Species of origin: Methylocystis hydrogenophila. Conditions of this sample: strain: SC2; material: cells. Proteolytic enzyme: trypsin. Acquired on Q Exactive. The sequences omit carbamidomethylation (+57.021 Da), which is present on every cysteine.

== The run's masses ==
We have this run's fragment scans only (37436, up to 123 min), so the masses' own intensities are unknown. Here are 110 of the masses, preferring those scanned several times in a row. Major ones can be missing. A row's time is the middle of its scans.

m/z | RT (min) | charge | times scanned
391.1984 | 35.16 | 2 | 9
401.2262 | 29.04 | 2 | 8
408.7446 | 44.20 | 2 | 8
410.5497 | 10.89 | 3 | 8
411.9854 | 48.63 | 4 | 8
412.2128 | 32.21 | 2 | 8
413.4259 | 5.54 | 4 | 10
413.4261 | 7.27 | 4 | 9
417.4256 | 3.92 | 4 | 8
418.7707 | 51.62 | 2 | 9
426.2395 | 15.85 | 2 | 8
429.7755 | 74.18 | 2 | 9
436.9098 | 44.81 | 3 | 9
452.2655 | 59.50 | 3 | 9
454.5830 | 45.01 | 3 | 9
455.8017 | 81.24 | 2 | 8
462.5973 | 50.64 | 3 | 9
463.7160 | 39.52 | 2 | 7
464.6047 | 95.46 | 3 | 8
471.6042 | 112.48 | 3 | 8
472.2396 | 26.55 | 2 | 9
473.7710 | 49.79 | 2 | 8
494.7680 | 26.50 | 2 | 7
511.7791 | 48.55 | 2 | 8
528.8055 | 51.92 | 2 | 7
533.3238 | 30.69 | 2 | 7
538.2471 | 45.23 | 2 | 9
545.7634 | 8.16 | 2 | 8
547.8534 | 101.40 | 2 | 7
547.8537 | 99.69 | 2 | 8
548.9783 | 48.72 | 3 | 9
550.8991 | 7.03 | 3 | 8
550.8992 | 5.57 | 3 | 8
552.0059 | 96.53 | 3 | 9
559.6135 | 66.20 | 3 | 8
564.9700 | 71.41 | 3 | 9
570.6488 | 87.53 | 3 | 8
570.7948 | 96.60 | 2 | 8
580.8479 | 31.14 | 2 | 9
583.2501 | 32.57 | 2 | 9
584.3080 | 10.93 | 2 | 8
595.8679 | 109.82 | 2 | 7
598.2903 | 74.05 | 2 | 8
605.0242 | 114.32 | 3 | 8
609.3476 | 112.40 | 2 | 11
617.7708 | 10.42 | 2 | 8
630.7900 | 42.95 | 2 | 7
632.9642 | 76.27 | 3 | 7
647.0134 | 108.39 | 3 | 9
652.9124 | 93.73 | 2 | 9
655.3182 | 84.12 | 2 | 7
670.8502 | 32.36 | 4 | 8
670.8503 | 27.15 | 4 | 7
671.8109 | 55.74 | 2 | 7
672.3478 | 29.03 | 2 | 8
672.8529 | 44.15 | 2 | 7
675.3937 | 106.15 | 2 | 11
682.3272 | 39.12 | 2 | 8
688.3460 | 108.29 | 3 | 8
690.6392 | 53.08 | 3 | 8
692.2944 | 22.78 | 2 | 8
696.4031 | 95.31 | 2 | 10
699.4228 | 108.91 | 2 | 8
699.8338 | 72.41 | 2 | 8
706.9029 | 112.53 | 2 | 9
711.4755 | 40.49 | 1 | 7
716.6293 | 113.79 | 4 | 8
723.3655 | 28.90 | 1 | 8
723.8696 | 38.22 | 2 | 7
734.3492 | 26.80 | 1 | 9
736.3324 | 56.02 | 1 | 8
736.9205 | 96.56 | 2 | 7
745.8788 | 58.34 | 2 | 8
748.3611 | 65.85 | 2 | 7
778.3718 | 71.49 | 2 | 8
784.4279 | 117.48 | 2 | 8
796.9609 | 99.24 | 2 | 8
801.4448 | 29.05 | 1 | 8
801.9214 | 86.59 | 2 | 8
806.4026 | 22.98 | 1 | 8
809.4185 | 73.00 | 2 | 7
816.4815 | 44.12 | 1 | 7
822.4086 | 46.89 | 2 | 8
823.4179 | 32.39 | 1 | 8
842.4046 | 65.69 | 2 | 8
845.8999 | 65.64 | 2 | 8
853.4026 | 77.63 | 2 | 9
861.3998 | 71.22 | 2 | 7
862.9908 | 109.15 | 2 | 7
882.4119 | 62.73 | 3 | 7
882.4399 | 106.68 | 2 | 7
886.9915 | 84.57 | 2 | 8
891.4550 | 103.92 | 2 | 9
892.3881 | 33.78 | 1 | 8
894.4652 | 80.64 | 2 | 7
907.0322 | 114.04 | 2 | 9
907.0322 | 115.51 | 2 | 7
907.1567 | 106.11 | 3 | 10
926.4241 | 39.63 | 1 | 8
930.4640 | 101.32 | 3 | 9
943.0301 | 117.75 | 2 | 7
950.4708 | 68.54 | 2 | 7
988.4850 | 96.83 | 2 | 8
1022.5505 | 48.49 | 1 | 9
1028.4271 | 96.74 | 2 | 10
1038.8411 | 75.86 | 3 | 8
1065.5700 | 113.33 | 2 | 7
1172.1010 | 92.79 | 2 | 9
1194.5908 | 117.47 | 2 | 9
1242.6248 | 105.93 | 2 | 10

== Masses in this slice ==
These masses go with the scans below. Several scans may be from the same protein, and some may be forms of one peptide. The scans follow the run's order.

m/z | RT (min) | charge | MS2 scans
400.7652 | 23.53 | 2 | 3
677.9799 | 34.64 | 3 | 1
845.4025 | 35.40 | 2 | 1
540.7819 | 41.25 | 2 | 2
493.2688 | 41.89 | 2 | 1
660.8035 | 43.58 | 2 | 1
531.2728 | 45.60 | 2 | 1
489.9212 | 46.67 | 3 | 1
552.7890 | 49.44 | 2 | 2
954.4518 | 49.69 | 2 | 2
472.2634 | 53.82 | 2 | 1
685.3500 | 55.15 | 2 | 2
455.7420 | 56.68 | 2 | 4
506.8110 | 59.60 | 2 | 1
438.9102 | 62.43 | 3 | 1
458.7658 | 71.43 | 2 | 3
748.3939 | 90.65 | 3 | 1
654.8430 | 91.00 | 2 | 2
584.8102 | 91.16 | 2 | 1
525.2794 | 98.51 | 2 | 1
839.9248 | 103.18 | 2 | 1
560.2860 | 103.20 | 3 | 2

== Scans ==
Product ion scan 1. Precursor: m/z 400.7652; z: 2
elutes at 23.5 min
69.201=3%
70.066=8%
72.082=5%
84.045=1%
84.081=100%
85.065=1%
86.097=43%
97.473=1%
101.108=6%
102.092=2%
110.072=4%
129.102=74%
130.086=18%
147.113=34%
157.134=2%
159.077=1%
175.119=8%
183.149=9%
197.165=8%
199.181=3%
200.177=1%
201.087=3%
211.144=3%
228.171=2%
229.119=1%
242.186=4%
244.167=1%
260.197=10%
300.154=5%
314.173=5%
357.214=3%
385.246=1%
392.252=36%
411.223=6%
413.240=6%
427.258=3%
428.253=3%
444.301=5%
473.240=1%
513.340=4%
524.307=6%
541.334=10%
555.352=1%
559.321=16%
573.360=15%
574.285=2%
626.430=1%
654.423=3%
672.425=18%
Ranked matches:
#1 KVEAIIK	highly likely
Identified fragments:
69.201=3% "?"
70.066=8% "?"
72.082=5% "Imm-V"
84.045=1% "Imm-E-H2O"
84.081=100% "Imm-K-NH3"
85.065=1% "?"
86.097=43% "Imm-L/I"
97.473=1% "?"
101.108=6% "a1+"
102.092=2% "?"
110.072=4% "?"
129.102=74% "y1-H2O+"
130.086=18% "y1-NH3+"
147.113=34% "y1+"
157.134=2% "?"
159.077=1% "?"
175.119=8% "?"
183.149=9% "?"
197.165=8% "?"
199.181=3% "?"
200.177=1% "a2+"
201.087=3% "int(EA)"
211.144=3% "b2-NH3+"
228.171=2% "b2+"
229.119=1% "int(VE)"
242.186=4% "y2-H2O+"
244.167=1% "?"
260.197=10% "y2+"
300.154=5% "int(VEA)"
314.173=5% "int(EAI)"
357.214=3% "b3+"
385.246=1% "?"
392.252=36% "precursor-NH3++"
411.223=6% "b4-NH3+"
413.240=6% "int(VEAI)"
427.258=3% "int(EAII)"
428.253=3% "b4+"
444.301=5% "?"
473.240=1% "?"
513.340=4% "a5+"
524.307=6% "b5-NH3+"
541.334=10% "b5+"
555.352=1% "y5-H2O+"
559.321=16% "?"
573.360=15% "y5+"
574.285=2% "?"
626.430=1% "?"
654.423=3% "b6+"
672.425=18% "y6+"

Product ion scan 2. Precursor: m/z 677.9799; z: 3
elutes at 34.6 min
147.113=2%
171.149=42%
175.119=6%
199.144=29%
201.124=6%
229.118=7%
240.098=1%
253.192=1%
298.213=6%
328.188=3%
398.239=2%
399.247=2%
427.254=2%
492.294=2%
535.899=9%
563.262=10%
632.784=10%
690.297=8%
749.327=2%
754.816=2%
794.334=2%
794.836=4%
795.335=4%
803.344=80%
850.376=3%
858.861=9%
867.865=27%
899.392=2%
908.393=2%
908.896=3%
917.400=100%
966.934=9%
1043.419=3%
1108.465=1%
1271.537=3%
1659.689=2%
Ranked matches:
#1 VVVEPEDREETADCVER	almost certain
Protein: DNA topoisomerase 4 subunit B (parE, A0ABX6EEW4, Methylocystis rosea)
Identified fragments:
147.113=2% "?"
171.149=42% "a2+"
175.119=6% "y1+"
199.144=29% "b2+"
201.124=6% "int(VE-CO)"
229.118=7% "int(VE)"
240.098=1% "?"
253.192=1% "?"
298.213=6% "b3+"
328.188=3% "int(VVE)"
398.239=2% "?"
399.247=2% "?"
427.254=2% "b4+"
492.294=2% "?"
535.899=9% "?"
563.262=10% "y4+"
632.784=10% "y10++"
690.297=8% "y11++"
749.327=2% "y6+"
754.816=2% "y12++"
794.334=2% "y13-H2O++"
794.836=4% "y13-NH3++"
795.335=4% "y13-NH3++ 13C"
803.344=80% "y13++"
850.376=3% "y7+"
858.861=9% "y14-H2O++"
867.865=27% "y14++"
899.392=2% "?"
908.393=2% "y15-H2O++"
908.896=3% "y15-H2O++ 13C"
917.400=100% "y15++"
966.934=9% "y16++"
1043.419=3% "?"
1108.465=1% "y9+"
1271.537=3% "?"
1659.689=2% "?"

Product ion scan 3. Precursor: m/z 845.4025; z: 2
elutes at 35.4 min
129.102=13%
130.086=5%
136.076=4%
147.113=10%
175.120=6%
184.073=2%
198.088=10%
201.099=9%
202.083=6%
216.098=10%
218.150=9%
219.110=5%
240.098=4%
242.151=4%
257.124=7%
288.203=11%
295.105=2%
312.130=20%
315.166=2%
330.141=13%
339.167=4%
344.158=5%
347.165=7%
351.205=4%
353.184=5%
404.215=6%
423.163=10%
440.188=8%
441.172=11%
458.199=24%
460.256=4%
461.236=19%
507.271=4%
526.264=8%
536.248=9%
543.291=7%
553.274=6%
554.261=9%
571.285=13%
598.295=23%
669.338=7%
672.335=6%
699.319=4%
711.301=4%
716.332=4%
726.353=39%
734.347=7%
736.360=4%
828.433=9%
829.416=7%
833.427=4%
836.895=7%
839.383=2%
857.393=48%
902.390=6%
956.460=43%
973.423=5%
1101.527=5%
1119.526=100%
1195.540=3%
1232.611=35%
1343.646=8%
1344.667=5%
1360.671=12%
Ranked matches:
#1 GGSQQIYVMGAHGGEAK	almost certain
Protein: Tol-Pal system protein TolB (tolB, A0ABX6EGM7, Methylocystis rosea)
Identified fragments:
129.102=13% "y1-H2O+"
130.086=5% "y1-NH3+"
136.076=4% "Imm-Y"
147.113=10% "y1+"
175.120=6% "?"
184.073=2% "b3-H2O+"
198.088=10% "int(SQ-H2O)"
201.099=9% "?"
202.083=6% "b3+"
216.098=10% "int(SQ)"
218.150=9% "y2+"
219.110=5% "?"
240.098=4% "?"
242.151=4% "int(QI)"
257.124=7% "int(QQ)"
288.203=11% "?"
295.105=2% "?"
312.130=20% "b4-H2O+"
315.166=2% "?"
330.141=13% "b4+"
339.167=4% "?"
344.158=5% "int(SQQ)"
347.165=7% "?"
351.205=4% "?"
353.184=5% "?"
404.215=6% "y4+"
423.163=10% "?"
440.188=8% "b5-H2O+"
441.172=11% "b5-NH3+"
458.199=24% "b5+"
460.256=4% "?"
461.236=19% "y5+"
507.271=4% "?"
526.264=8% "?"
536.248=9% "?"
543.291=7% "a6+"
553.274=6% "b6-H2O+"
554.261=9% "b6-NH3+"
571.285=13% "b6+"
598.295=23% "y6+"
669.338=7% "y7+"
672.335=6% "?"
699.319=4% "?"
711.301=4% "?"
716.332=4% "b7-H2O+"
726.353=39% "y8+"
734.347=7% "b7+"
736.360=4% "y14-NH3++"
828.433=9% "?"
829.416=7% "?"
833.427=4% "?"
836.895=7% "precursor-NH3++"
839.383=2% "y9-H2O+"
857.393=48% "y9+"
902.390=6% "?"
956.460=43% "y10+"
973.423=5% "?"
1101.527=5% "?"
1119.526=100% "y11+"
1195.540=3% "?"
1232.611=35% "y12+"
1343.646=8% "y13-NH3+"
1344.667=5% "?"
1360.671=12% "y13+"

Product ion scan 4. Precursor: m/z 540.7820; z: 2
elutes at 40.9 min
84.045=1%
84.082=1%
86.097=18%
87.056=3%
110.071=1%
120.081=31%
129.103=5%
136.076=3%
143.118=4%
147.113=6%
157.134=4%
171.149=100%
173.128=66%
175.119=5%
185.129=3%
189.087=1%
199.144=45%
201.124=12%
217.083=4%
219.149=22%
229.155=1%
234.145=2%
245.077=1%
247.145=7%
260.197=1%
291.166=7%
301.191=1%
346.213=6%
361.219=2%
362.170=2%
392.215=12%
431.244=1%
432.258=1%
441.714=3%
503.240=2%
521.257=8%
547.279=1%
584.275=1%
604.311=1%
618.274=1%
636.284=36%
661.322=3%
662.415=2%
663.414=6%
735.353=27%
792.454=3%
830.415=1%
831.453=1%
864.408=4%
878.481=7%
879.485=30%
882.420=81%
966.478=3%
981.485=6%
Ranked matches:
#1 VVFVDETGSK	almost certain
Protein: a variant or close relative of Tol-Pal system protein TolB (tolB, A0ABX6EGM7, Methylocystis rosea)
Identified fragments:
84.045=1% "Imm-E-H2O"
84.082=1% "Imm-K-NH3"
86.097=18% "?"
87.056=3% "?"
110.071=1% "?"
120.081=31% "Imm-F"
129.103=5% "y1-H2O+"
136.076=3% "?"
143.118=4% "?"
147.113=6% "y1+"
157.134=4% "?"
171.149=100% "a2+"
173.128=66% "?"
175.119=5% "?"
185.129=3% "?"
189.087=1% "?"
199.144=45% "b2+"
201.124=12% "?"
217.083=4% "int(DE-CO)"
219.149=22% "int(VF-CO)"
229.155=1% "?"
234.145=2% "y2+"
245.077=1% "int(DE)"
247.145=7% "int(VF)"
260.197=1% "?"
291.166=7% "y3+"
301.191=1% "?"
346.213=6% "b3+"
361.219=2% "?"
362.170=2% "int(FVD)"
392.215=12% "y4+"
431.244=1% "?"
432.258=1% "?"
441.714=3% "y8++"
503.240=2% "?"
521.257=8% "y5+"
547.279=1% "?"
584.275=1% "?"
604.311=1% "?"
618.274=1% "y6-H2O+"
636.284=36% "y6+"
661.322=3% "?"
662.415=2% "?"
663.414=6% "?"
735.353=27% "y7+"
792.454=3% "?"
830.415=1% "?"
831.453=1% "?"
864.408=4% "y8-H2O+"
878.481=7% "?"
879.485=30% "?"
882.420=81% "y8+"
966.478=3% "?"
981.485=6% "y9+"

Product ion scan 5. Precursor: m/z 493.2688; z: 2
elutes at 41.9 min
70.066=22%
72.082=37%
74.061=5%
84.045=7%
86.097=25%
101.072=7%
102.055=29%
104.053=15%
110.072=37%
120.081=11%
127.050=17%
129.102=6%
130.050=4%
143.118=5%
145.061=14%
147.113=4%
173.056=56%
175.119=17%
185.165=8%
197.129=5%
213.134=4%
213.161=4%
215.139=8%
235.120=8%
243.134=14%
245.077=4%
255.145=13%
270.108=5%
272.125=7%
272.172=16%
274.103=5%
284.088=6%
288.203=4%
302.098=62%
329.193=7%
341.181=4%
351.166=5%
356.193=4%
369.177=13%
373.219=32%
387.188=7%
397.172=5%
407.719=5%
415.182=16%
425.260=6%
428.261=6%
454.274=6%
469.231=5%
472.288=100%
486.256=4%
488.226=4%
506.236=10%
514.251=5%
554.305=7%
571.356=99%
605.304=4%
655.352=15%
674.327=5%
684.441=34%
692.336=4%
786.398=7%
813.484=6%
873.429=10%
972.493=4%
Ranked matches:
#1 GDELVVTPR	almost certain
Protein: Tol-Pal system protein TolB (tolB, A0ABX6EGM7, Methylocystis rosea)
Identified fragments:
70.066=22% "Imm-P"
72.082=37% "Imm-V"
74.061=5% "Imm-T"
84.045=7% "Imm-E-H2O"
86.097=25% "Imm-L/I"
101.072=7% "?"
102.055=29% "Imm-E"
104.053=15% "?"
110.072=37% "?"
120.081=11% "?"
127.050=17% "?"
129.102=6% "?"
130.050=4% "?"
143.118=5% "?"
145.061=14% "a2+"
147.113=4% "?"
173.056=56% "b2+"
175.119=17% "y1+"
185.165=8% "int(LV-CO)"
197.129=5% "?"
213.134=4% "?"
213.161=4% "int(LV)"
215.139=8% "int(EL-CO)"
235.120=8% "?"
243.134=14% "int(EL)"
245.077=4% "int(DE)"
255.145=13% "y2-NH3+"
270.108=5% "?"
272.125=7% "?"
272.172=16% "y2+"
274.103=5% "a3+"
284.088=6% "b3-H2O+"
288.203=4% "?"
302.098=62% "b3+"
329.193=7% "?"
341.181=4% "?"
351.166=5% "?"
356.193=4% "y3-NH3+"
369.177=13% "?"
373.219=32% "y3+"
387.188=7% "a4+"
397.172=5% "b4-H2O+"
407.719=5% "?"
415.182=16% "b4+"
425.260=6% "?"
428.261=6% "?"
454.274=6% "y4-H2O+"
469.231=5% "?"
472.288=100% "y4+"
486.256=4% "a5+"
488.226=4% "?"
506.236=10% "?"
514.251=5% "b5+"
554.305=7% "?"
571.356=99% "y5+"
605.304=4% "?"
655.352=15% "?"
674.327=5% "?"
684.441=34% "y6+"
692.336=4% "?"
786.398=7% "?"
813.484=6% "y7+"
873.429=10% "?"
972.493=4% "?"

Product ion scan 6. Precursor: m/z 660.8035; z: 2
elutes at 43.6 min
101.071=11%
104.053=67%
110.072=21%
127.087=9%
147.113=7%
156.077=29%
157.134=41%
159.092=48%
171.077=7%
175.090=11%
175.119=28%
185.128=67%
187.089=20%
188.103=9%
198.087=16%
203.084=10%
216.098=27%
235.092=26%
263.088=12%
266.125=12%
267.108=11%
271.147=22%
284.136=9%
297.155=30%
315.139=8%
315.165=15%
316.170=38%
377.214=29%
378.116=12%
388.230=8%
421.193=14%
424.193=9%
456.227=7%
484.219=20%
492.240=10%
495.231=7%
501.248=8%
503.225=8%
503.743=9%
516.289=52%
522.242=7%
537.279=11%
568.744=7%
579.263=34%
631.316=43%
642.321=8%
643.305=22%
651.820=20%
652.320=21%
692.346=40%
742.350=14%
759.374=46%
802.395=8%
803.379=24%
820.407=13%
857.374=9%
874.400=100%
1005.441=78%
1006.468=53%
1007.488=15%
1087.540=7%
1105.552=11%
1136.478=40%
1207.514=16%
Ranked matches:
#1 LAMMDQDGANVR	almost certain
Protein: Tol-Pal system protein TolB (tolB, A0ABX6EGM7, Methylocystis rosea)
Identified fragments:
101.071=11% "Imm-Q"
104.053=67% "Imm-M"
110.072=21% "?"
127.087=9% "?"
147.113=7% "?"
156.077=29% "?"
157.134=41% "a2+"
159.092=48% "?"
171.077=7% "?"
175.090=11% "int(AM-CO)"
175.119=28% "y1+"
185.128=67% "b2+"
187.089=20% "?"
188.103=9% "?"
198.087=16% "?"
203.084=10% "int(AM)"
216.098=27% "?"
235.092=26% "int(MM-CO)"
263.088=12% "int(MM)"
266.125=12% "?"
267.108=11% "?"
271.147=22% "?"
284.136=9% "?"
297.155=30% "?"
315.139=8% "?"
315.165=15% "?"
316.170=38% "b3+"
377.214=29% "?"
378.116=12% "int(MMD)"
388.230=8% "y3+"
421.193=14% "?"
424.193=9% "?"
456.227=7% "?"
484.219=20% "?"
492.240=10% "?"
495.231=7% "?"
501.248=8% "?"
503.225=8% "y9++"
503.743=9% "?"
516.289=52% "y5+"
522.242=7% "?"
537.279=11% "?"
568.744=7% "y10++"
579.263=34% "?"
631.316=43% "y6+"
642.321=8% "?"
643.305=22% "?"
651.820=20% "?"
652.320=21% "?"
692.346=40% "?"
742.350=14% "y7-NH3+"
759.374=46% "y7+"
802.395=8% "?"
803.379=24% "?"
820.407=13% "?"
857.374=9% "y8-NH3+"
874.400=100% "y8+"
1005.441=78% "y9+"
1006.468=53% "?"
1007.488=15% "?"
1087.540=7% "?"
1105.552=11% "?"
1136.478=40% "y10+"
1207.514=16% "y11+"

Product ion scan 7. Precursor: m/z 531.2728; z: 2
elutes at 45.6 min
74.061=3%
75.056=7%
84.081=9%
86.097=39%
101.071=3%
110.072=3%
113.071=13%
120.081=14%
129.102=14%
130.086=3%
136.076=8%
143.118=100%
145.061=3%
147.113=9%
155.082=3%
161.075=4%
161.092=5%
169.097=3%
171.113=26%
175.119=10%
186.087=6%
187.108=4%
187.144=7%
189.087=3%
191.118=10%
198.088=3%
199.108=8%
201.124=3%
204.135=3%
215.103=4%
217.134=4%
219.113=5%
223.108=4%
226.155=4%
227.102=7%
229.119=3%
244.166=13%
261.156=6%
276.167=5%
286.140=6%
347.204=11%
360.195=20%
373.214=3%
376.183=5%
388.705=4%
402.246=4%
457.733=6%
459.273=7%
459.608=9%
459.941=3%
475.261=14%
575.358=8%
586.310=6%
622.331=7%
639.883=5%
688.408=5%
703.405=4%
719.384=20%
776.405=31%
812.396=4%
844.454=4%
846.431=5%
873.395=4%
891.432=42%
Ranked matches:
#1 GIDGPFQATR	almost certain
Protein: a variant or close relative of Aminodeoxychorismate/anthranilate synthase component II (F7D13_15185, A0ABX6EKN2, Methylocystis rosea)
Identified fragments:
74.061=3% "Imm-T"
75.056=7% "?"
84.081=9% "?"
86.097=39% "Imm-L/I"
101.071=3% "Imm-Q"
110.072=3% "?"
113.071=13% "?"
120.081=14% "Imm-F"
129.102=14% "?"
130.086=3% "?"
136.076=8% "?"
143.118=100% "a2+"
145.061=3% "?"
147.113=9% "?"
155.082=3% "int(GP)"
161.075=4% "?"
161.092=5% "?"
169.097=3% "?"
171.113=26% "b2+"
175.119=10% "y1+"
186.087=6% "?"
187.108=4% "?"
187.144=7% "?"
189.087=3% "?"
191.118=10% "?"
198.088=3% "?"
199.108=8% "?"
201.124=3% "int(ID-CO)"
204.135=3% "?"
215.103=4% "?"
217.134=4% "?"
219.113=5% "?"
223.108=4% "?"
226.155=4% "?"
227.102=7% "?"
229.119=3% "int(ID)"
244.166=13% "?"
261.156=6% "?"
276.167=5% "y2+"
286.140=6% "b3+"
347.204=11% "y3+"
360.195=20% "y6++"
373.214=3% "?"
376.183=5% "?"
388.705=4% "y7++"
402.246=4% "?"
457.733=6% "?"
459.273=7% "?"
459.608=9% "?"
459.941=3% "?"
475.261=14% "y4+"
575.358=8% "?"
586.310=6% "?"
622.331=7% "y5+"
639.883=5% "?"
688.408=5% "?"
703.405=4% "?"
719.384=20% "y6+"
776.405=31% "y7+"
812.396=4% "?"
844.454=4% "?"
846.431=5% "?"
873.395=4% "?"
891.432=42% "y8+"

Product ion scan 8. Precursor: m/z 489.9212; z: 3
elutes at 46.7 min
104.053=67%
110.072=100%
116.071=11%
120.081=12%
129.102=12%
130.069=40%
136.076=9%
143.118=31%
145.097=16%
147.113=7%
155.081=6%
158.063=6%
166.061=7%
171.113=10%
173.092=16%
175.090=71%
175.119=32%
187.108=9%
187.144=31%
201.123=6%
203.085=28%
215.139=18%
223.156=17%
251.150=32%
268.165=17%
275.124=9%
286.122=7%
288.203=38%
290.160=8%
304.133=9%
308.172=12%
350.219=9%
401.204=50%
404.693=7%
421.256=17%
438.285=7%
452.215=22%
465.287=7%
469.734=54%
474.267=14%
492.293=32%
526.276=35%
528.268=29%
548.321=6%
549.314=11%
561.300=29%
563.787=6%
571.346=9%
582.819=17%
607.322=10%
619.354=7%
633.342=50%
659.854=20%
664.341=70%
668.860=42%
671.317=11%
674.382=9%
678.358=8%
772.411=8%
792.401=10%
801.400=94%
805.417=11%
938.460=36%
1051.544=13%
Ranked matches:
#1 MATILHHGDAVFR	almost certain
Protein: Aminodeoxychorismate/anthranilate synthase component II (F7D13_15185, A0ABX6EKN2, Methylocystis rosea)
Identified fragments:
104.053=67% "Imm-M"
110.072=100% "Imm-H"
116.071=11% "?"
120.081=12% "Imm-F"
129.102=12% "?"
130.069=40% "?"
136.076=9% "?"
143.118=31% "int(AV-CO)"
145.097=16% "int(AT-CO)"
147.113=7% "?"
155.081=6% "int(AT-H2O)"
158.063=6% "?"
166.061=7% "?"
171.113=10% "int(AV)"
173.092=16% "int(AT)"
175.090=71% "a2+"
175.119=32% "y1+"
187.108=9% "?"
187.144=31% "int(TI-CO)"
201.123=6% "?"
203.085=28% "b2+"
215.139=18% "int(TI)"
223.156=17% "int(LH-CO)"
251.150=32% "int(LH)"
268.165=17% "?"
275.124=9% "int(HH)"
286.122=7% "b3-H2O+"
288.203=38% "?"
290.160=8% "?"
304.133=9% "b3+"
308.172=12% "?"
350.219=9% "?"
401.204=50% "y7++"
404.693=7% "?"
421.256=17% "y3+"
438.285=7% "?"
452.215=22% "?"
465.287=7% "?"
469.734=54% "y8++"
474.267=14% "?"
492.293=32% "y4+"
526.276=35% "y9++"
528.268=29% "?"
548.321=6% "?"
549.314=11% "?"
561.300=29% "?"
563.787=6% "?"
571.346=9% "?"
582.819=17% "y10++"
607.322=10% "y5+"
619.354=7% "?"
633.342=50% "y11++"
659.854=20% "y12-H2O++"
664.341=70% "y6+"
668.860=42% "y12++"
671.317=11% "?"
674.382=9% "?"
678.358=8% "?"
772.411=8% "?"
792.401=10% "?"
801.400=94% "y7+"
805.417=11% "?"
938.460=36% "y8+"
1051.544=13% "y9+"

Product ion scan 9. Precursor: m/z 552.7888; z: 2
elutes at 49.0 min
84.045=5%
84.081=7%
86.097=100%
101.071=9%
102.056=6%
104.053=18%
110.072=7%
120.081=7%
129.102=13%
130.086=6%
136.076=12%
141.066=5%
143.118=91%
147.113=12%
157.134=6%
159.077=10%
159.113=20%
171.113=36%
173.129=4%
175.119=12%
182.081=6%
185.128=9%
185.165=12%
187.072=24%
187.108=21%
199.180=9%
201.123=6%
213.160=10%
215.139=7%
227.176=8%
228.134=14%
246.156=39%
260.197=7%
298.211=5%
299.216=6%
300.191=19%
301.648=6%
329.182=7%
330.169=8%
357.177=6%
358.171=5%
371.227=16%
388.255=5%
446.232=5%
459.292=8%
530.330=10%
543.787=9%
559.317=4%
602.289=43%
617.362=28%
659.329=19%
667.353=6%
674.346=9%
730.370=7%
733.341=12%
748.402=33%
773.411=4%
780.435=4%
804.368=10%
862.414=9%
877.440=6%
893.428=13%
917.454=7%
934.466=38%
Ranked matches:
#1 GLGEMSAAQLK	almost certain
Protein: DNA topoisomerase 4 subunit B (parE, A0ABX6EEW4, Methylocystis rosea)
Identified fragments:
84.045=5% "Imm-E-H2O"
84.081=7% "Imm-K-NH3"
86.097=100% "Imm-L/I"
101.071=9% "Imm-Q"
102.056=6% "Imm-E"
104.053=18% "Imm-M"
110.072=7% "?"
120.081=7% "?"
129.102=13% "y1-H2O+"
130.086=6% "y1-NH3+"
136.076=12% "?"
141.066=5% "int(SA-H2O)"
143.118=91% "a2+"
147.113=12% "y1+"
157.134=6% "?"
159.077=10% "int(SA)"
159.113=20% "?"
171.113=36% "b2+"
173.129=4% "?"
175.119=12% "?"
182.081=6% "?"
185.128=9% "?"
185.165=12% "?"
187.072=24% "int(GE)"
187.108=21% "?"
199.180=9% "?"
201.123=6% "?"
213.160=10% "?"
215.139=7% "?"
227.176=8% "?"
228.134=14% "b3+"
246.156=39% "?"
260.197=7% "y2+"
298.211=5% "?"
299.216=6% "?"
300.191=19% "?"
301.648=6% "?"
329.182=7% "a4+"
330.169=8% "?"
357.177=6% "b4+"
358.171=5% "int(SAAQ)"
371.227=16% "y3-NH3+"
388.255=5% "y3+"
446.232=5% "?"
459.292=8% "y4+"
530.330=10% "y5+"
543.787=9% "precursor-H2O++"
559.317=4% "?"
602.289=43% "?"
617.362=28% "y6+"
659.329=19% "?"
667.353=6% "?"
674.346=9% "?"
730.370=7% "?"
733.341=12% "?"
748.402=33% "y7+"
773.411=4% "?"
780.435=4% "?"
804.368=10% "?"
862.414=9% "?"
877.440=6% "y8+"
893.428=13% "?"
917.454=7% "?"
934.466=38% "y9+"

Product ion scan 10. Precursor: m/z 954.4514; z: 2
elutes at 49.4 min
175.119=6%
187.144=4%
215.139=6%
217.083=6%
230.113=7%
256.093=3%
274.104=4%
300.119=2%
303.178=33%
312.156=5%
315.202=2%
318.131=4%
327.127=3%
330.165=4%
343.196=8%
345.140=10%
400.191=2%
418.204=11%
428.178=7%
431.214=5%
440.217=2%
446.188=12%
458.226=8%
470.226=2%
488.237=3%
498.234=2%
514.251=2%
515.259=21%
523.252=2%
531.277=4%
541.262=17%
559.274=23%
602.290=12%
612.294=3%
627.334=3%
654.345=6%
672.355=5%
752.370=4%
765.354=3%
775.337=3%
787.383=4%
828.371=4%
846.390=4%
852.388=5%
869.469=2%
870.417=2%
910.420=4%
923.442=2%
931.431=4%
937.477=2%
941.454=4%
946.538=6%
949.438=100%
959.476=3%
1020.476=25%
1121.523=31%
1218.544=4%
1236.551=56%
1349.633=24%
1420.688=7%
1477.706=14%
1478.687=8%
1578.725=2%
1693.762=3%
Ranked matches:
#1 LTDTGAIDTAPSYSPDGAR	almost certain
Protein: Tol-Pal system protein TolB (tolB, A0ABX6EGM7, Methylocystis rosea)
Identified fragments:
175.119=6% "y1+"
187.144=4% "a2+"
215.139=6% "b2+"
217.083=6% "int(TD)"
230.113=7% "int(TGA)"
256.093=3% "int(DTG-H2O)"
274.104=4% "int(DTG)"
300.119=2% "int(SPD)"
303.178=33% "y3+"
312.156=5% "b3-H2O+"
315.202=2% "?"
318.131=4% "int(TDT)"
327.127=3% "?"
330.165=4% "b3+"
343.196=8% "int(TGAI)"
345.140=10% "int(DTGA)"
400.191=2% "y4-H2O+"
418.204=11% "y4+"
428.178=7% "?"
431.214=5% "b4+"
440.217=2% "?"
446.188=12% "?"
458.226=8% "?"
470.226=2% "b5-H2O+"
488.237=3% "b5+"
498.234=2% "y5-NH3+"
514.251=2% "?"
515.259=21% "y5+"
523.252=2% "?"
531.277=4% "a6+"
541.262=17% "b6-H2O+"
559.274=23% "b6+"
602.290=12% "y6+"
612.294=3% "?"
627.334=3% "?"
654.345=6% "b7-H2O+"
672.355=5% "b7+"
752.370=4% "?"
765.354=3% "y7+"
775.337=3% "?"
787.383=4% "b8+"
828.371=4% "?"
846.390=4% "?"
852.388=5% "y8+"
869.469=2% "?"
870.417=2% "b9-H2O+"
910.420=4% "?"
923.442=2% "?"
931.431=4% "y9-H2O+"
937.477=2% "?"
941.454=4% "b10-H2O+"
946.538=6% "?"
949.438=100% "y9+"
959.476=3% "b10+"
1020.476=25% "y10+"
1121.523=31% "y11+"
1218.544=4% "y12-H2O+"
1236.551=56% "y12+"
1349.633=24% "y13+"
1420.688=7% "?"
1477.706=14% "y15+"
1478.687=8% "?"
1578.725=2% "?"
1693.762=3% "y17+"

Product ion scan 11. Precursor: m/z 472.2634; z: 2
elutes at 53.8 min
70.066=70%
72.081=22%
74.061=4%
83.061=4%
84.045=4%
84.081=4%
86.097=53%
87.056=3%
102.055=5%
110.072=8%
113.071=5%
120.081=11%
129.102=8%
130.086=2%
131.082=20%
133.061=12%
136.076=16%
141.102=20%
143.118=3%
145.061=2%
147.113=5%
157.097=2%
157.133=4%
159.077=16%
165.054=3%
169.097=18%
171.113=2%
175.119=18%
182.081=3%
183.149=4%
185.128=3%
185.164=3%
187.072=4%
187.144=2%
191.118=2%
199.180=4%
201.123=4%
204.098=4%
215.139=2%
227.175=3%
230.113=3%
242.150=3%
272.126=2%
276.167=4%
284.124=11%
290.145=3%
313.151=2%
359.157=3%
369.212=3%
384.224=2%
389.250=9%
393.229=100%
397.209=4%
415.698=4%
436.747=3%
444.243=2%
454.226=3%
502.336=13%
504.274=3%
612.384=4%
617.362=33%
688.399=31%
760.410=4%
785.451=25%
Ranked matches:
#1 ASPADLLTR	almost certain
Protein: Uncharacterized protein (F7D13_16645, A0ABX6ERK1, Methylocystis rosea)
Identified fragments:
70.066=70% "Imm-P"
72.081=22% "?"
74.061=4% "Imm-T"
83.061=4% "?"
84.045=4% "?"
84.081=4% "?"
86.097=53% "Imm-L/I"
87.056=3% "?"
102.055=5% "?"
110.072=8% "?"
113.071=5% "?"
120.081=11% "?"
129.102=8% "?"
130.086=2% "?"
131.082=20% "a2+"
133.061=12% "?"
136.076=16% "?"
141.102=20% "int(PA-CO)"
143.118=3% "?"
145.061=2% "?"
147.113=5% "?"
157.097=2% "?"
157.133=4% "?"
159.077=16% "b2+"
165.054=3% "?"
169.097=18% "int(PA)"
171.113=2% "?"
175.119=18% "y1+"
182.081=3% "?"
183.149=4% "?"
185.128=3% "?"
185.164=3% "?"
187.072=4% "int(AD)"
187.144=2% "int(LT-CO)"
191.118=2% "?"
199.180=4% "int(LL-CO)"
201.123=4% "?"
204.098=4% "?"
215.139=2% "int(LT)"
227.175=3% "int(LL)"
230.113=3% "?"
242.150=3% "?"
272.126=2% "?"
276.167=4% "y2+"
284.124=11% "int(PAD)"
290.145=3% "?"
313.151=2% "?"
359.157=3% "?"
369.212=3% "?"
384.224=2% "y7-H2O++"
389.250=9% "y3+"
393.229=100% "y7++"
397.209=4% "int(PADL)"
415.698=4% "?"
436.747=3% "y8++"
444.243=2% "?"
454.226=3% "?"
502.336=13% "y4+"
504.274=3% "?"
612.384=4% "?"
617.362=33% "y5+"
688.399=31% "y6+"
760.410=4% "?"
785.451=25% "y7+"

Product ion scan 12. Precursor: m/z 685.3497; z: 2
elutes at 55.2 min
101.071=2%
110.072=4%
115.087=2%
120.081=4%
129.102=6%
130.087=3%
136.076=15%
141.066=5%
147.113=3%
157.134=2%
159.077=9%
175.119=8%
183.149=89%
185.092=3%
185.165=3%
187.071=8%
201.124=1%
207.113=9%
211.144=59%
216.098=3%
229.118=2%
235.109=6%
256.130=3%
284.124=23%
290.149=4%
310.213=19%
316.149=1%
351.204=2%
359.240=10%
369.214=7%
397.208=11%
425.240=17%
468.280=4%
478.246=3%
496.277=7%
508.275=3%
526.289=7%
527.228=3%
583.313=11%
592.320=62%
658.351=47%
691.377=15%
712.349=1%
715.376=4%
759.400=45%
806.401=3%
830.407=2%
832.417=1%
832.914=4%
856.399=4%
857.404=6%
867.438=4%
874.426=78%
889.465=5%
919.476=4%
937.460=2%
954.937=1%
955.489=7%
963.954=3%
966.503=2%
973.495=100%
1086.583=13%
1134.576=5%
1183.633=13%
Ranked matches: unknown

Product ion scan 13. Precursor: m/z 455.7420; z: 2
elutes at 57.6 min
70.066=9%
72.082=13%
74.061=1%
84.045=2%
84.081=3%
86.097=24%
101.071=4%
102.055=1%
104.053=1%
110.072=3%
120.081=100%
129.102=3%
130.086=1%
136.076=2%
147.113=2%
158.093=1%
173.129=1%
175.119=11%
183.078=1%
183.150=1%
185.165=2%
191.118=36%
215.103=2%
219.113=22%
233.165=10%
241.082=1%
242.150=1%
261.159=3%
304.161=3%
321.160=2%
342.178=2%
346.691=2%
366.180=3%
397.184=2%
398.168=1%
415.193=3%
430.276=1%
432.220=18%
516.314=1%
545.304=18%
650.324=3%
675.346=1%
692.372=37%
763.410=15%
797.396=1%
Ranked matches:
#1 FAFIQER	almost certain
Protein: DNA topoisomerase 4 subunit B (parE, A0ABX6EEW4, Methylocystis rosea)
Identified fragments:
70.066=9% "?"
72.082=13% "?"
74.061=1% "?"
84.045=2% "Imm-E-H2O"
84.081=3% "?"
86.097=24% "Imm-L/I"
101.071=4% "Imm-Q"
102.055=1% "Imm-E"
104.053=1% "?"
110.072=3% "?"
120.081=100% "Imm-F"
129.102=3% "?"
130.086=1% "?"
136.076=2% "?"
147.113=2% "?"
158.093=1% "y1-NH3+"
173.129=1% "?"
175.119=11% "y1+"
183.078=1% "?"
183.150=1% "?"
185.165=2% "?"
191.118=36% "a2+"
215.103=2% "?"
219.113=22% "b2+"
233.165=10% "int(FI-CO)"
241.082=1% "?"
242.150=1% "int(IQ)"
261.159=3% "int(FI)"
304.161=3% "y2+"
321.160=2% "?"
342.178=2% "?"
346.691=2% "y5++"
366.180=3% "b3+"
397.184=2% "?"
398.168=1% "?"
415.193=3% "y3-NH3+"
430.276=1% "?"
432.220=18% "y3+"
516.314=1% "?"
545.304=18% "y4+"
650.324=3% "?"
675.346=1% "y5-NH3+"
692.372=37% "y5+"
763.410=15% "y6+"
797.396=1% "?"

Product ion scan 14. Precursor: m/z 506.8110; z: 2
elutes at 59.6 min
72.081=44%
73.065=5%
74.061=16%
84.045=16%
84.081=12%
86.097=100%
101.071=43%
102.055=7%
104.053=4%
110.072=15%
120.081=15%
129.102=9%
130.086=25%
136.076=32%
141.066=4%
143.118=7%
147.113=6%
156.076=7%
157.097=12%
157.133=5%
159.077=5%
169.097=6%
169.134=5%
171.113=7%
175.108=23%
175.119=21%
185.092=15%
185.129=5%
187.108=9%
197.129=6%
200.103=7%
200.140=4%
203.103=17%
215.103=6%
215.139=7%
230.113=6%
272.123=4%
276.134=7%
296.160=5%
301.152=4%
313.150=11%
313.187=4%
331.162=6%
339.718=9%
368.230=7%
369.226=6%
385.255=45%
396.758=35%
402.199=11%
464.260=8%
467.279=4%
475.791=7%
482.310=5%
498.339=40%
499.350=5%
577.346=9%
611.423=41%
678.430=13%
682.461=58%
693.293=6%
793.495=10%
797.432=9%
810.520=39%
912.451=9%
Ranked matches:
#1 TTQAILPLR	almost certain
Protein: DNA topoisomerase 4 subunit B (parE, A0ABX6EEW4, Methylocystis rosea)
Identified fragments:
72.081=44% "?"
73.065=5% "?"
74.061=16% "a1+"
84.045=16% "Imm-Q-NH3"
84.081=12% "?"
86.097=100% "Imm-L/I"
101.071=43% "Imm-Q"
102.055=7% "?"
104.053=4% "?"
110.072=15% "?"
120.081=15% "?"
129.102=9% "?"
130.086=25% "?"
136.076=32% "?"
141.066=4% "?"
143.118=7% "?"
147.113=6% "?"
156.076=7% "?"
157.097=12% "?"
157.133=5% "int(AI-CO)"
159.077=5% "?"
169.097=6% "?"
169.134=5% "?"
171.113=7% "?"
175.108=23% "a2+"
175.119=21% "y1+"
185.092=15% "b2-H2O+"
185.129=5% "int(AI)"
187.108=9% "?"
197.129=6% "?"
200.103=7% "int(QA)"
200.140=4% "?"
203.103=17% "b2+"
215.103=6% "?"
215.139=7% "?"
230.113=6% "int(TQ)"
272.123=4% "?"
276.134=7% "?"
296.160=5% "?"
301.152=4% "int(TQA)"
313.150=11% "b3-H2O+"
313.187=4% "int(QAI)"
331.162=6% "b3+"
339.718=9% "?"
368.230=7% "y3-NH3+"
369.226=6% "?"
385.255=45% "y3+"
396.758=35% "?"
402.199=11% "b4+"
464.260=8% "?"
467.279=4% "?"
475.791=7% "?"
482.310=5% "?"
498.339=40% "y4+"
499.350=5% "?"
577.346=9% "?"
611.423=41% "y5+"
678.430=13% "?"
682.461=58% "y6+"
693.293=6% "?"
793.495=10% "y7-NH3+"
797.432=9% "?"
810.520=39% "y7+"
912.451=9% "?"

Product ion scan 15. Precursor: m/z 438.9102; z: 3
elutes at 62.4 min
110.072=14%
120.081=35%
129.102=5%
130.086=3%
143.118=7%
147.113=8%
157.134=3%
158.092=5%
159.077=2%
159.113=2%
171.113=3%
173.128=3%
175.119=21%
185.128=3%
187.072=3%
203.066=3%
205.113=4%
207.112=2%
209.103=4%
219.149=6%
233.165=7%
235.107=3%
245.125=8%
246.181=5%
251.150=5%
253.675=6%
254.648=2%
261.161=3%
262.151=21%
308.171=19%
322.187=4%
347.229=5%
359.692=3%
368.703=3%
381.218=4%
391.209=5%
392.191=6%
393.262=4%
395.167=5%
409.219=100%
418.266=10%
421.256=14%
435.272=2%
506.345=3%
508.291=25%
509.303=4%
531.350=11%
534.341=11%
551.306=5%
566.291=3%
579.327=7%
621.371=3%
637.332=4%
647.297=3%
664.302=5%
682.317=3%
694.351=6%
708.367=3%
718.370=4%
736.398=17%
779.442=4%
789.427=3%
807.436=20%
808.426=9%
Ranked matches:
#1 VAHLLSDAVFSR	almost certain
Protein: Tol-Pal system protein TolB (tolB, A0ABX6EGM7, Methylocystis rosea)
Identified fragments:
110.072=14% "Imm-H"
120.081=35% "Imm-F"
129.102=5% "?"
130.086=3% "?"
143.118=7% "a2+"
147.113=8% "?"
157.134=3% "?"
158.092=5% "y1-NH3+"
159.077=2% "int(DA-CO)"
159.113=2% "?"
171.113=3% "b2+"
173.128=3% "?"
175.119=21% "y1+"
185.128=3% "?"
187.072=3% "int(DA)"
203.066=3% "int(SD)"
205.113=4% "y3++"
207.112=2% "int(FS-CO)"
209.103=4% "int(AH)"
219.149=6% "?"
233.165=7% "?"
235.107=3% "int(FS)"
245.125=8% "y2-NH3+"
246.181=5% "?"
251.150=5% "int(HL)"
253.675=6% "?"
254.648=2% "y4++"
261.161=3% "?"
262.151=21% "y2+"
308.171=19% "b3+"
322.187=4% "int(AHL)"
347.229=5% "?"
359.692=3% "?"
368.703=3% "b7++"
381.218=4% "?"
391.209=5% "y3-H2O+"
392.191=6% "y3-NH3+"
393.262=4% "a4+"
395.167=5% "?"
409.219=100% "y3+"
418.266=10% "?"
421.256=14% "b4+"
435.272=2% "int(AHLL)"
506.345=3% "a5+"
508.291=25% "y4+"
509.303=4% "?"
531.350=11% "?"
534.341=11% "b5+"
551.306=5% "?"
566.291=3% "?"
579.327=7% "y5+"
621.371=3% "b6+"
637.332=4% "?"
647.297=3% "?"
664.302=5% "?"
682.317=3% "?"
694.351=6% "y6+"
708.367=3% "?"
718.370=4% "?"
736.398=17% "b7+"
779.442=4% "a8+"
789.427=3% "b8-H2O+"
807.436=20% "b8+"
808.426=9% "?"

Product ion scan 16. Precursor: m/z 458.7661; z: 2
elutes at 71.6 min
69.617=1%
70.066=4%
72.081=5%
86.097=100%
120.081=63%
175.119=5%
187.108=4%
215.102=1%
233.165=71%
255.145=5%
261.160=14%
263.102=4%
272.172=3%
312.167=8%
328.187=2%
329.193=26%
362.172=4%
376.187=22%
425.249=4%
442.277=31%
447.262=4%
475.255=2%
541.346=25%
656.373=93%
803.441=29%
Ranked matches:
#1 LFDVLGPR	almost certain
Protein: Large ribosomal subunit protein bL17 (rplQ, A0A3G8M6J4, Methylocystis rosea)
Identified fragments:
69.617=1% "?"
70.066=4% "Imm-P"
72.081=5% "Imm-V"
86.097=100% "Imm-L/I"
120.081=63% "Imm-F"
175.119=5% "y1+"
187.108=4% "int(DV-CO)"
215.102=1% "int(DV)"
233.165=71% "a2+"
255.145=5% "y2-NH3+"
261.160=14% "b2+"
263.102=4% "int(FD)"
272.172=3% "y2+"
312.167=8% "y3-NH3+"
328.187=2% "int(DVL)"
329.193=26% "y3+"
362.172=4% "int(FDV)"
376.187=22% "b3+"
425.249=4% "y4-NH3+"
442.277=31% "y4+"
447.262=4% "a4+"
475.255=2% "b4+"
541.346=25% "y5+"
656.373=93% "y6+"
803.441=29% "y7+"

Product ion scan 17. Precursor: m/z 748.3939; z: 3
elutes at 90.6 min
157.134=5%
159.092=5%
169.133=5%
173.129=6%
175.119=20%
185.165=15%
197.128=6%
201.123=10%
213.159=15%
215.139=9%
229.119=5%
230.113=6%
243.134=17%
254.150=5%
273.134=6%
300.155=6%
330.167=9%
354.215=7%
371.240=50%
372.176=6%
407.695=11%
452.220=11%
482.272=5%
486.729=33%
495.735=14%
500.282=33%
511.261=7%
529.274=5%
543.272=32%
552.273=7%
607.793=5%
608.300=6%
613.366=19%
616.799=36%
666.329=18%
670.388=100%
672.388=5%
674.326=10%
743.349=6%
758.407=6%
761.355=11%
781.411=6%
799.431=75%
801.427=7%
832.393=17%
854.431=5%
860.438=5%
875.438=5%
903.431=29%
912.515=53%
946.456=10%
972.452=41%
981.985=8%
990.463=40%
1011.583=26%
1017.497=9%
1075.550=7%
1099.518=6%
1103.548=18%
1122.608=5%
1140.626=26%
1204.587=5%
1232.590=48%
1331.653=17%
Ranked matches:
#1 RGPAEYSAASIEVLEGLEPVR	almost certain
Protein: DNA topoisomerase 4 subunit B (parE, A0ABX6EEW4, Methylocystis rosea)
Identified fragments:
157.134=5% "?"
159.092=5% "?"
169.133=5% "int(PV-CO)"
173.129=6% "int(SI-CO)"
175.119=20% "y1+"
185.165=15% "int(VL-CO)"
197.128=6% "int(PV)"
201.123=10% "int(SI)"
213.159=15% "int(VL)"
215.139=9% "int(IE-CO)"
229.119=5% "int(EV)"
230.113=6% "int(SAA)"
243.134=17% "int(IE)"
254.150=5% "?"
273.134=6% "?"
300.155=6% "int(LEG)"
330.167=9% "int(SIE)"
354.215=7% "y3-NH3+"
371.240=50% "y3+"
372.176=6% "b7-H2O++"
407.695=11% "b8-H2O++"
452.220=11% "b9++"
482.272=5% "y4-H2O+"
486.729=33% "b10-H2O++"
495.735=14% "b10++"
500.282=33% "y4+"
511.261=7% "b5+"
529.274=5% "?"
543.272=32% "b11-H2O++"
552.273=7% "b11++"
607.793=5% "b12-H2O++"
608.300=6% "b12-H2O++ 13C"
613.366=19% "y5+"
616.799=36% "b12++"
666.329=18% "b13++"
670.388=100% "y6+"
672.388=5% "?"
674.326=10% "b6+"
743.349=6% "b7-H2O+"
758.407=6% "?"
761.355=11% "b7+"
781.411=6% "?"
799.431=75% "y7+"
801.427=7% "?"
832.393=17% "b8+"
854.431=5% "?"
860.438=5% "?"
875.438=5% "a9+"
903.431=29% "b9+"
912.515=53% "y8+"
946.456=10% "?"
972.452=41% "b10-H2O+"
981.985=8% "?"
990.463=40% "b10+"
1011.583=26% "y9+"
1017.497=9% "?"
1075.550=7% "a11+"
1099.518=6% "?"
1103.548=18% "b11+"
1122.608=5% "y10-H2O+"
1140.626=26% "y10+"
1204.587=5% "a12+"
1232.590=48% "b12+"
1331.653=17% "b13+"

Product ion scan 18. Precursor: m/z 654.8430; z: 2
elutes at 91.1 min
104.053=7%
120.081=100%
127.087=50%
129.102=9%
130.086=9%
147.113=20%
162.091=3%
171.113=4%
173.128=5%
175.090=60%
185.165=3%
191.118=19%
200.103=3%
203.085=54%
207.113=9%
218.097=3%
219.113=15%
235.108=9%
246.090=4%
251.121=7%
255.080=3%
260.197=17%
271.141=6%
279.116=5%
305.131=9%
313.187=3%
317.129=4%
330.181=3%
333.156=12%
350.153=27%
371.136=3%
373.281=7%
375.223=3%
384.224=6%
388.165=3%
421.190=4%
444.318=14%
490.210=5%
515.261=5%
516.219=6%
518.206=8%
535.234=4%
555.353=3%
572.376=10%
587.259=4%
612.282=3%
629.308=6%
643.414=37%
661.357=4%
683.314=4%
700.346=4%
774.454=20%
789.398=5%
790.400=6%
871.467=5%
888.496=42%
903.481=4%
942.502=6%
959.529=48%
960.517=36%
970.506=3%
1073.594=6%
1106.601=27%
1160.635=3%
Ranked matches:
#1 AMFANMAQALIK	almost certain
Protein: Large ribosomal subunit protein bL17 (rplQ, A0A3G8M6J4, Methylocystis rosea)
Identified fragments:
104.053=7% "Imm-M"
120.081=100% "Imm-F"
127.087=50% "?"
129.102=9% "y1-H2O+"
130.086=9% "y1-NH3+"
147.113=20% "y1+"
162.091=3% "?"
171.113=4% "?"
173.128=5% "?"
175.090=60% "a2+"
185.165=3% "?"
191.118=19% "int(FA-CO)"
200.103=3% "int(AQ)"
203.085=54% "b2+"
207.113=9% "?"
218.097=3% "int(NM-CO)"
219.113=15% "int(FA)"
235.108=9% "?"
246.090=4% "int(NM)"
251.121=7% "int(MF-CO)"
255.080=3% "?"
260.197=17% "y2+"
271.141=6% "int(AQA)"
279.116=5% "int(MF)"
305.131=9% "?"
313.187=3% "int(QAL)"
317.129=4% "int(ANM)"
330.181=3% "?"
333.156=12% "int(FAN)"
350.153=27% "b3+"
371.136=3% "?"
373.281=7% "y3+"
375.223=3% "?"
384.224=6% "int(AQAL)"
388.165=3% "int(ANMA)"
421.190=4% "b4+"
444.318=14% "y4+"
490.210=5% "?"
515.261=5% "?"
516.219=6% "?"
518.206=8% "b5-NH3+"
535.234=4% "b5+"
555.353=3% "y5-NH3+"
572.376=10% "y5+"
587.259=4% "?"
612.282=3% "?"
629.308=6% "?"
643.414=37% "y6+"
661.357=4% "?"
683.314=4% "?"
700.346=4% "?"
774.454=20% "y7+"
789.398=5% "?"
790.400=6% "?"
871.467=5% "y8-NH3+"
888.496=42% "y8+"
903.481=4% "?"
942.502=6% "y9-NH3+"
959.529=48% "y9+"
960.517=36% "?"
970.506=3% "?"
1073.594=6% "?"
1106.601=27% "y10+"
1160.635=3% "?"

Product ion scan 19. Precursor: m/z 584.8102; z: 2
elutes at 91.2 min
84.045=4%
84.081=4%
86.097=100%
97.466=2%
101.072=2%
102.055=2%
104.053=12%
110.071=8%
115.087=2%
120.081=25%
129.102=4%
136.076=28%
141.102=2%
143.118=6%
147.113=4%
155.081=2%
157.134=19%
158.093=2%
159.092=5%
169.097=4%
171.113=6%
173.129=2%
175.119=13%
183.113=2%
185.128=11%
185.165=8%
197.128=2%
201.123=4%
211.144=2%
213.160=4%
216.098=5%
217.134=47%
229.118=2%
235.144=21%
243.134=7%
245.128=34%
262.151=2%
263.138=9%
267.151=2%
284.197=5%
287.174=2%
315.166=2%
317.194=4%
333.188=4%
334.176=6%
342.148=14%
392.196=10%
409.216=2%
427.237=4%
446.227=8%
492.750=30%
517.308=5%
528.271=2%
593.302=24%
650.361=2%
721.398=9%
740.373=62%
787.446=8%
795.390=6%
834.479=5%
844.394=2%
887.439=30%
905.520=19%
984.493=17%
Ranked matches:
#1 LAPFFFEAAR	almost certain
Protein: Nucleotidyltransferase family protein (EHO51_00450, A0A3G8M0B2, Methylocystis rosea)
Identified fragments:
84.045=4% "Imm-E-H2O"
84.081=4% "?"
86.097=100% "Imm-L/I"
97.466=2% "?"
101.072=2% "?"
102.055=2% "Imm-E"
104.053=12% "?"
110.071=8% "?"
115.087=2% "?"
120.081=25% "Imm-F"
129.102=4% "?"
136.076=28% "?"
141.102=2% "int(AP-CO)"
143.118=6% "?"
147.113=4% "?"
155.081=2% "?"
157.134=19% "a2+"
158.093=2% "y1-NH3+"
159.092=5% "?"
169.097=4% "int(AP)"
171.113=6% "?"
173.129=2% "?"
175.119=13% "y1+"
183.113=2% "?"
185.128=11% "b2+"
185.165=8% "?"
197.128=2% "?"
201.123=4% "?"
211.144=2% "?"
213.160=4% "?"
216.098=5% "?"
217.134=47% "int(PF-CO)"
229.118=2% "?"
235.144=21% "?"
243.134=7% "?"
245.128=34% "int(PF)"
262.151=2% "?"
263.138=9% "?"
267.151=2% "?"
284.197=5% "?"
287.174=2% "?"
315.166=2% "?"
317.194=4% "y3+"
333.188=4% "?"
334.176=6% "?"
342.148=14% "?"
392.196=10% "int(PFF)"
409.216=2% "?"
427.237=4% "?"
446.227=8% "?"
492.750=30% "y8++"
517.308=5% "?"
528.271=2% "y9++"
593.302=24% "y5+"
650.361=2% "?"
721.398=9% "?"
740.373=62% "y6+"
787.446=8% "?"
795.390=6% "?"
834.479=5% "?"
844.394=2% "?"
887.439=30% "y7+"
905.520=19% "?"
984.493=17% "y8+"
Apparently also in the isolation window: YVALAQLFSR [z=2] - y2+ 262.151, b2+ 263.138, b3+ 334.176, y5+ 650.361, y6+ 721.398, y7+ 834.479, y8+ 905.520

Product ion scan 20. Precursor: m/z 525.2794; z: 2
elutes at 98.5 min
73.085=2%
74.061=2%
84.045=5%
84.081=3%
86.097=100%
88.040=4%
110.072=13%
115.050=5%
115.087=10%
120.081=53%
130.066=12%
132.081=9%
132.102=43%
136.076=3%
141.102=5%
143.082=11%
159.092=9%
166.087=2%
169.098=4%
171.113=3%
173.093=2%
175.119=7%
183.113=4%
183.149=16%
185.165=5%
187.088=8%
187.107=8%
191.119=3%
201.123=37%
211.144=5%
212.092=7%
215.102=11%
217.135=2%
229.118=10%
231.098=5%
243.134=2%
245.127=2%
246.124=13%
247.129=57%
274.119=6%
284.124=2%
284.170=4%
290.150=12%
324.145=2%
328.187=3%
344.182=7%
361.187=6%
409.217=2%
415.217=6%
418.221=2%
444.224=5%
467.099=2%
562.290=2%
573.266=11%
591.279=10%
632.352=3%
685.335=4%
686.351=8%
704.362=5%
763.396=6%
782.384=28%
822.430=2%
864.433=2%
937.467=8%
Ranked matches:
#1 AAFATELVDI	highly likely
Protein: DNA topoisomerase 4 subunit B (parE, A0ABX6EEW4, Methylocystis rosea)
Identified fragments:
73.085=2% "?"
74.061=2% "Imm-T"
84.045=5% "Imm-E-H2O"
84.081=3% "?"
86.097=100% "Imm-L/I"
88.040=4% "Imm-D"
110.072=13% "?"
115.050=5% "?"
115.087=10% "a2+"
120.081=53% "Imm-F"
130.066=12% "?"
132.081=9% "?"
132.102=43% "y1+"
136.076=3% "?"
141.102=5% "?"
143.082=11% "b2+"
159.092=9% "?"
166.087=2% "?"
169.098=4% "?"
171.113=3% "?"
173.093=2% "int(AT)"
175.119=7% "?"
183.113=4% "?"
183.149=16% "?"
185.165=5% "?"
187.088=8% "?"
187.107=8% "int(VD-CO)"
191.119=3% "?"
201.123=37% "?"
211.144=5% "?"
212.092=7% "?"
215.102=11% "int(VD)"
217.135=2% "?"
229.118=10% "y2-H2O+"
231.098=5% "int(TE)"
243.134=2% "int(EL)"
245.127=2% "?"
246.124=13% "?"
247.129=57% "y2+"
274.119=6% "?"
284.124=2% "?"
284.170=4% "?"
290.150=12% "b3+"
324.145=2% "?"
328.187=3% "y3-H2O+"
344.182=7% "int(TEL)"
361.187=6% "b4+"
409.217=2% "?"
415.217=6% "int(ATEL)"
418.221=2% "?"
444.224=5% "b5-H2O+"
467.099=2% "?"
562.290=2% "?"
573.266=11% "b6-H2O+"
591.279=10% "b6+"
632.352=3% "?"
685.335=4% "?"
686.351=8% "b7-H2O+"
704.362=5% "b7+"
763.396=6% "?"
782.384=28% "?"
822.430=2% "?"
864.433=2% "?"
937.467=8% "?"

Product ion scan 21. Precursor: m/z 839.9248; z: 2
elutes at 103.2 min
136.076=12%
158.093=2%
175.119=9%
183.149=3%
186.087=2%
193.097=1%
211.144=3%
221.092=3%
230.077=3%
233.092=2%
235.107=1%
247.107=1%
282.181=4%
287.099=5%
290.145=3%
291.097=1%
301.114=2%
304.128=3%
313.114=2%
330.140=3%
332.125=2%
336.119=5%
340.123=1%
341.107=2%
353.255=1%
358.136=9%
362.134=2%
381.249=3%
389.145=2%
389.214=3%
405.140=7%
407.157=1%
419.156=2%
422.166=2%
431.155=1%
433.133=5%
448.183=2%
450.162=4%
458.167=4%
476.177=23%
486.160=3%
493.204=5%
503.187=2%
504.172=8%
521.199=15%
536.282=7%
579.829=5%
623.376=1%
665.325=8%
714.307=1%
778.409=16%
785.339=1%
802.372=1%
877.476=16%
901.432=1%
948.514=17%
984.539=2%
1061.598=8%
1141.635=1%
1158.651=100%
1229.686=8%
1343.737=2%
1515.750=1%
Ranked matches:
#1 YGDNAPLAVIEFVDR	almost certain
Protein: Large ribosomal subunit protein bL17 (rplQ, A0A3G8M6J4, Methylocystis rosea)
Identified fragments:
136.076=12% "Imm-Y"
158.093=2% "y1-NH3+"
175.119=9% "y1+"
183.149=3% "int(PL-CO)"
186.087=2% "int(NA)"
193.097=1% "a2+"
211.144=3% "int(PL)"
221.092=3% "b2+"
230.077=3% "int(DN)"
233.092=2% "?"
235.107=1% "?"
247.107=1% "?"
282.181=4% "int(APL)"
287.099=5% "int(GDN)"
290.145=3% "y2+"
291.097=1% "?"
301.114=2% "int(DNA)"
304.128=3% "?"
313.114=2% "?"
330.140=3% "?"
332.125=2% "?"
336.119=5% "b3+"
340.123=1% "?"
341.107=2% "?"
353.255=1% "?"
358.136=9% "int(GDNA)"
362.134=2% "?"
381.249=3% "int(PLAV)"
389.145=2% "?"
389.214=3% "y3+"
405.140=7% "?"
407.157=1% "?"
419.156=2% "?"
422.166=2% "a4+"
431.155=1% "?"
433.133=5% "b4-NH3+"
448.183=2% "?"
450.162=4% "b4+"
458.167=4% "?"
476.177=23% "?"
486.160=3% "?"
493.204=5% "a5+"
503.187=2% "b5-H2O+"
504.172=8% "b5-NH3+"
521.199=15% "b5+"
536.282=7% "y4+"
579.829=5% "y10++"
623.376=1% "int(PLAVIE)"
665.325=8% "y5+"
714.307=1% "b7-NH3+"
778.409=16% "y6+"
785.339=1% "b8-NH3+"
802.372=1% "b8+"
877.476=16% "y7+"
901.432=1% "b9+"
948.514=17% "y8+"
984.539=2% "?"
1061.598=8% "y9+"
1141.635=1% "y10-NH3+"
1158.651=100% "y10+"
1229.686=8% "y11+"
1343.737=2% "y12+"
1515.750=1% "?"

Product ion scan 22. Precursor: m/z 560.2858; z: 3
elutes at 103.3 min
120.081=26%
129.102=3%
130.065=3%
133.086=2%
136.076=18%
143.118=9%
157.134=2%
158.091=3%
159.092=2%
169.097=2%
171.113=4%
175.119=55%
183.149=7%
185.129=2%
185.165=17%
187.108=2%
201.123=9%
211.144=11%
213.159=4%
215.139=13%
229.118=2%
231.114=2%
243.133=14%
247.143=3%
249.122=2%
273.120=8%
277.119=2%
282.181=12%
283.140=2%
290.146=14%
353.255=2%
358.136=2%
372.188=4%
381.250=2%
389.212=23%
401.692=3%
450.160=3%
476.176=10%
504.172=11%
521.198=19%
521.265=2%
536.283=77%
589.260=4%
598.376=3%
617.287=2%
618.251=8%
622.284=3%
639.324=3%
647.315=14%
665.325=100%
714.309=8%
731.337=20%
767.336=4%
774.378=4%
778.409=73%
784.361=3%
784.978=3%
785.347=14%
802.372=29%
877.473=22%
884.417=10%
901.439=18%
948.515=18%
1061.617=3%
Same neutral mass as scan 21, in a different charge state and at about the same time. Shared peaks include scan 21's y1+, y2+, y3+, y4+, y5+, y6+, y7+ and y8+.
Ranked matches:
#1 YGDNAPLAVIEFVDR	almost certain
Protein: Large ribosomal subunit protein bL17 (rplQ, A0A3G8M6J4, Methylocystis rosea)
Identified fragments:
120.081=26% "Imm-F"
129.102=3% "?"
130.065=3% "?"
133.086=2% "?"
136.076=18% "Imm-Y"
143.118=9% "int(AV-CO)"
157.134=2% "int(LA-CO)"
158.091=3% "y1-NH3+"
159.092=2% "?"
169.097=2% "int(AP)"
171.113=4% "int(AV)"
175.119=55% "y1+"
183.149=7% "int(PL-CO)"
185.129=2% "int(LA)"
185.165=17% "int(VI-CO)"
187.108=2% "?"
201.123=9% "?"
211.144=11% "int(PL)"
213.159=4% "int(VI)"
215.139=13% "int(IE-CO)"
229.118=2% "?"
231.114=2% "?"
243.133=14% "int(IE)"
247.143=3% "int(FV)"
249.122=2% "int(EF-CO)"
273.120=8% "y2-NH3+"
277.119=2% "int(EF)"
282.181=12% "int(APL)"
283.140=2% "int(NAP)"
290.146=14% "y2+"
353.255=2% "?"
358.136=2% "int(GDNA)"
372.188=4% "y3-NH3+"
381.250=2% "int(PLAV)"
389.212=23% "y3+"
401.692=3% "?"
450.160=3% "b4+"
476.176=10% "?"
504.172=11% "b5-NH3+"
521.198=19% "b5+"
521.265=2% "?"
536.283=77% "y4+"
589.260=4% "?"
598.376=3% "?"
617.287=2% "?"
618.251=8% "b6+"
622.284=3% "?"
639.324=3% "?"
647.315=14% "y5-H2O+"
665.325=100% "y5+"
714.309=8% "b7-NH3+"
731.337=20% "b7+"
767.336=4% "?"
774.378=4% "a8+"
778.409=73% "y6+"
784.361=3% "b8-H2O+"
784.978=3% "?"
785.347=14% "b8-NH3+"
802.372=29% "b8+"
877.473=22% "y7+"
884.417=10% "b9-NH3+"
901.439=18% "b9+"
948.515=18% "y8+"
1061.617=3% "?"

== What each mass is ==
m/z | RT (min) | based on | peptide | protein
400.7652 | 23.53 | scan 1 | KVEAIIK | -
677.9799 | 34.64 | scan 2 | VVVEPEDREETADCVER | parE
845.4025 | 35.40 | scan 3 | GGSQQIYVMGAHGGEAK | tolB
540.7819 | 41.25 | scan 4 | VVFVDETGSK | a variant or close relative of tolB
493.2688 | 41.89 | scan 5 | GDELVVTPR | tolB
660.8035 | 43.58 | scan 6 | LAMMDQDGANVR | tolB
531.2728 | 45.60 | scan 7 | GIDGPFQATR | a variant or close relative of Aminodeoxychorismate/anthranilate synthase component II (A0ABX6EKN2)
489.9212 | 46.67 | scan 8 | MATILHHGDAVFR | Aminodeoxychorismate/anthranilate synthase component II (A0ABX6EKN2)
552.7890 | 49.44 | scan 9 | GLGEMSAAQLK | parE
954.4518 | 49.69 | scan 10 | LTDTGAIDTAPSYSPDGAR | tolB
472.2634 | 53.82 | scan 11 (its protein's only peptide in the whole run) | ASPADLLTR | Uncharacterized protein (A0ABX6ERK1) (rests on one peptide)
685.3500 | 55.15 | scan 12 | unknown | -
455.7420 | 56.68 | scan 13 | FAFIQER | parE
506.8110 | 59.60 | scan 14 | TTQAILPLR | parE
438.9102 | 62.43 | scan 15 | VAHLLSDAVFSR | tolB
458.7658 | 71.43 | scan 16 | LFDVLGPR | rplQ
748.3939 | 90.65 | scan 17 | RGPAEYSAASIEVLEGLEPVR | parE
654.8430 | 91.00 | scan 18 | AMFANMAQALIK | rplQ
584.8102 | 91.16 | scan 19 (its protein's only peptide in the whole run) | LAPFFFEAAR | Nucleotidyltransferase family protein (A0A3G8M0B2) (rests on one peptide)
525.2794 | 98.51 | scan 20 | AAFATELVDI | parE
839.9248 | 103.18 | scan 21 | YGDNAPLAVIEFVDR | rplQ
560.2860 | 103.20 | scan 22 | YGDNAPLAVIEFVDR | rplQ

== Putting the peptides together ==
- Scans 2, 9, 13, 14, 17 and 20: 6 peptides of DNA topoisomerase 4 subunit B (parE, A0ABX6EEW4, Methylocystis rosea). These scans cover residues 24-44, 472-480, 605-615, 629-645 and 655-671 of its 671 residues.
- Scans 3, 4, 5, 6, 10 and 15: 6 peptides of Tol-Pal system protein TolB (tolB, A0ABX6EGM7, Methylocystis rosea) or of its close relatives.
- Scans 7 and 8: 2 peptides of Aminodeoxychorismate/anthranilate synthase component II (F7D13_15185, A0ABX6EKN2, Methylocystis rosea) or of its close relatives.
- Scans 16, 18, 21 and 22: 3 peptides of Large ribosomal subunit protein bL17 (rplQ, A0A3G8M6J4, Methylocystis rosea). These scans cover residues 19-30, 79-86 and 104-118 of its 137 residues.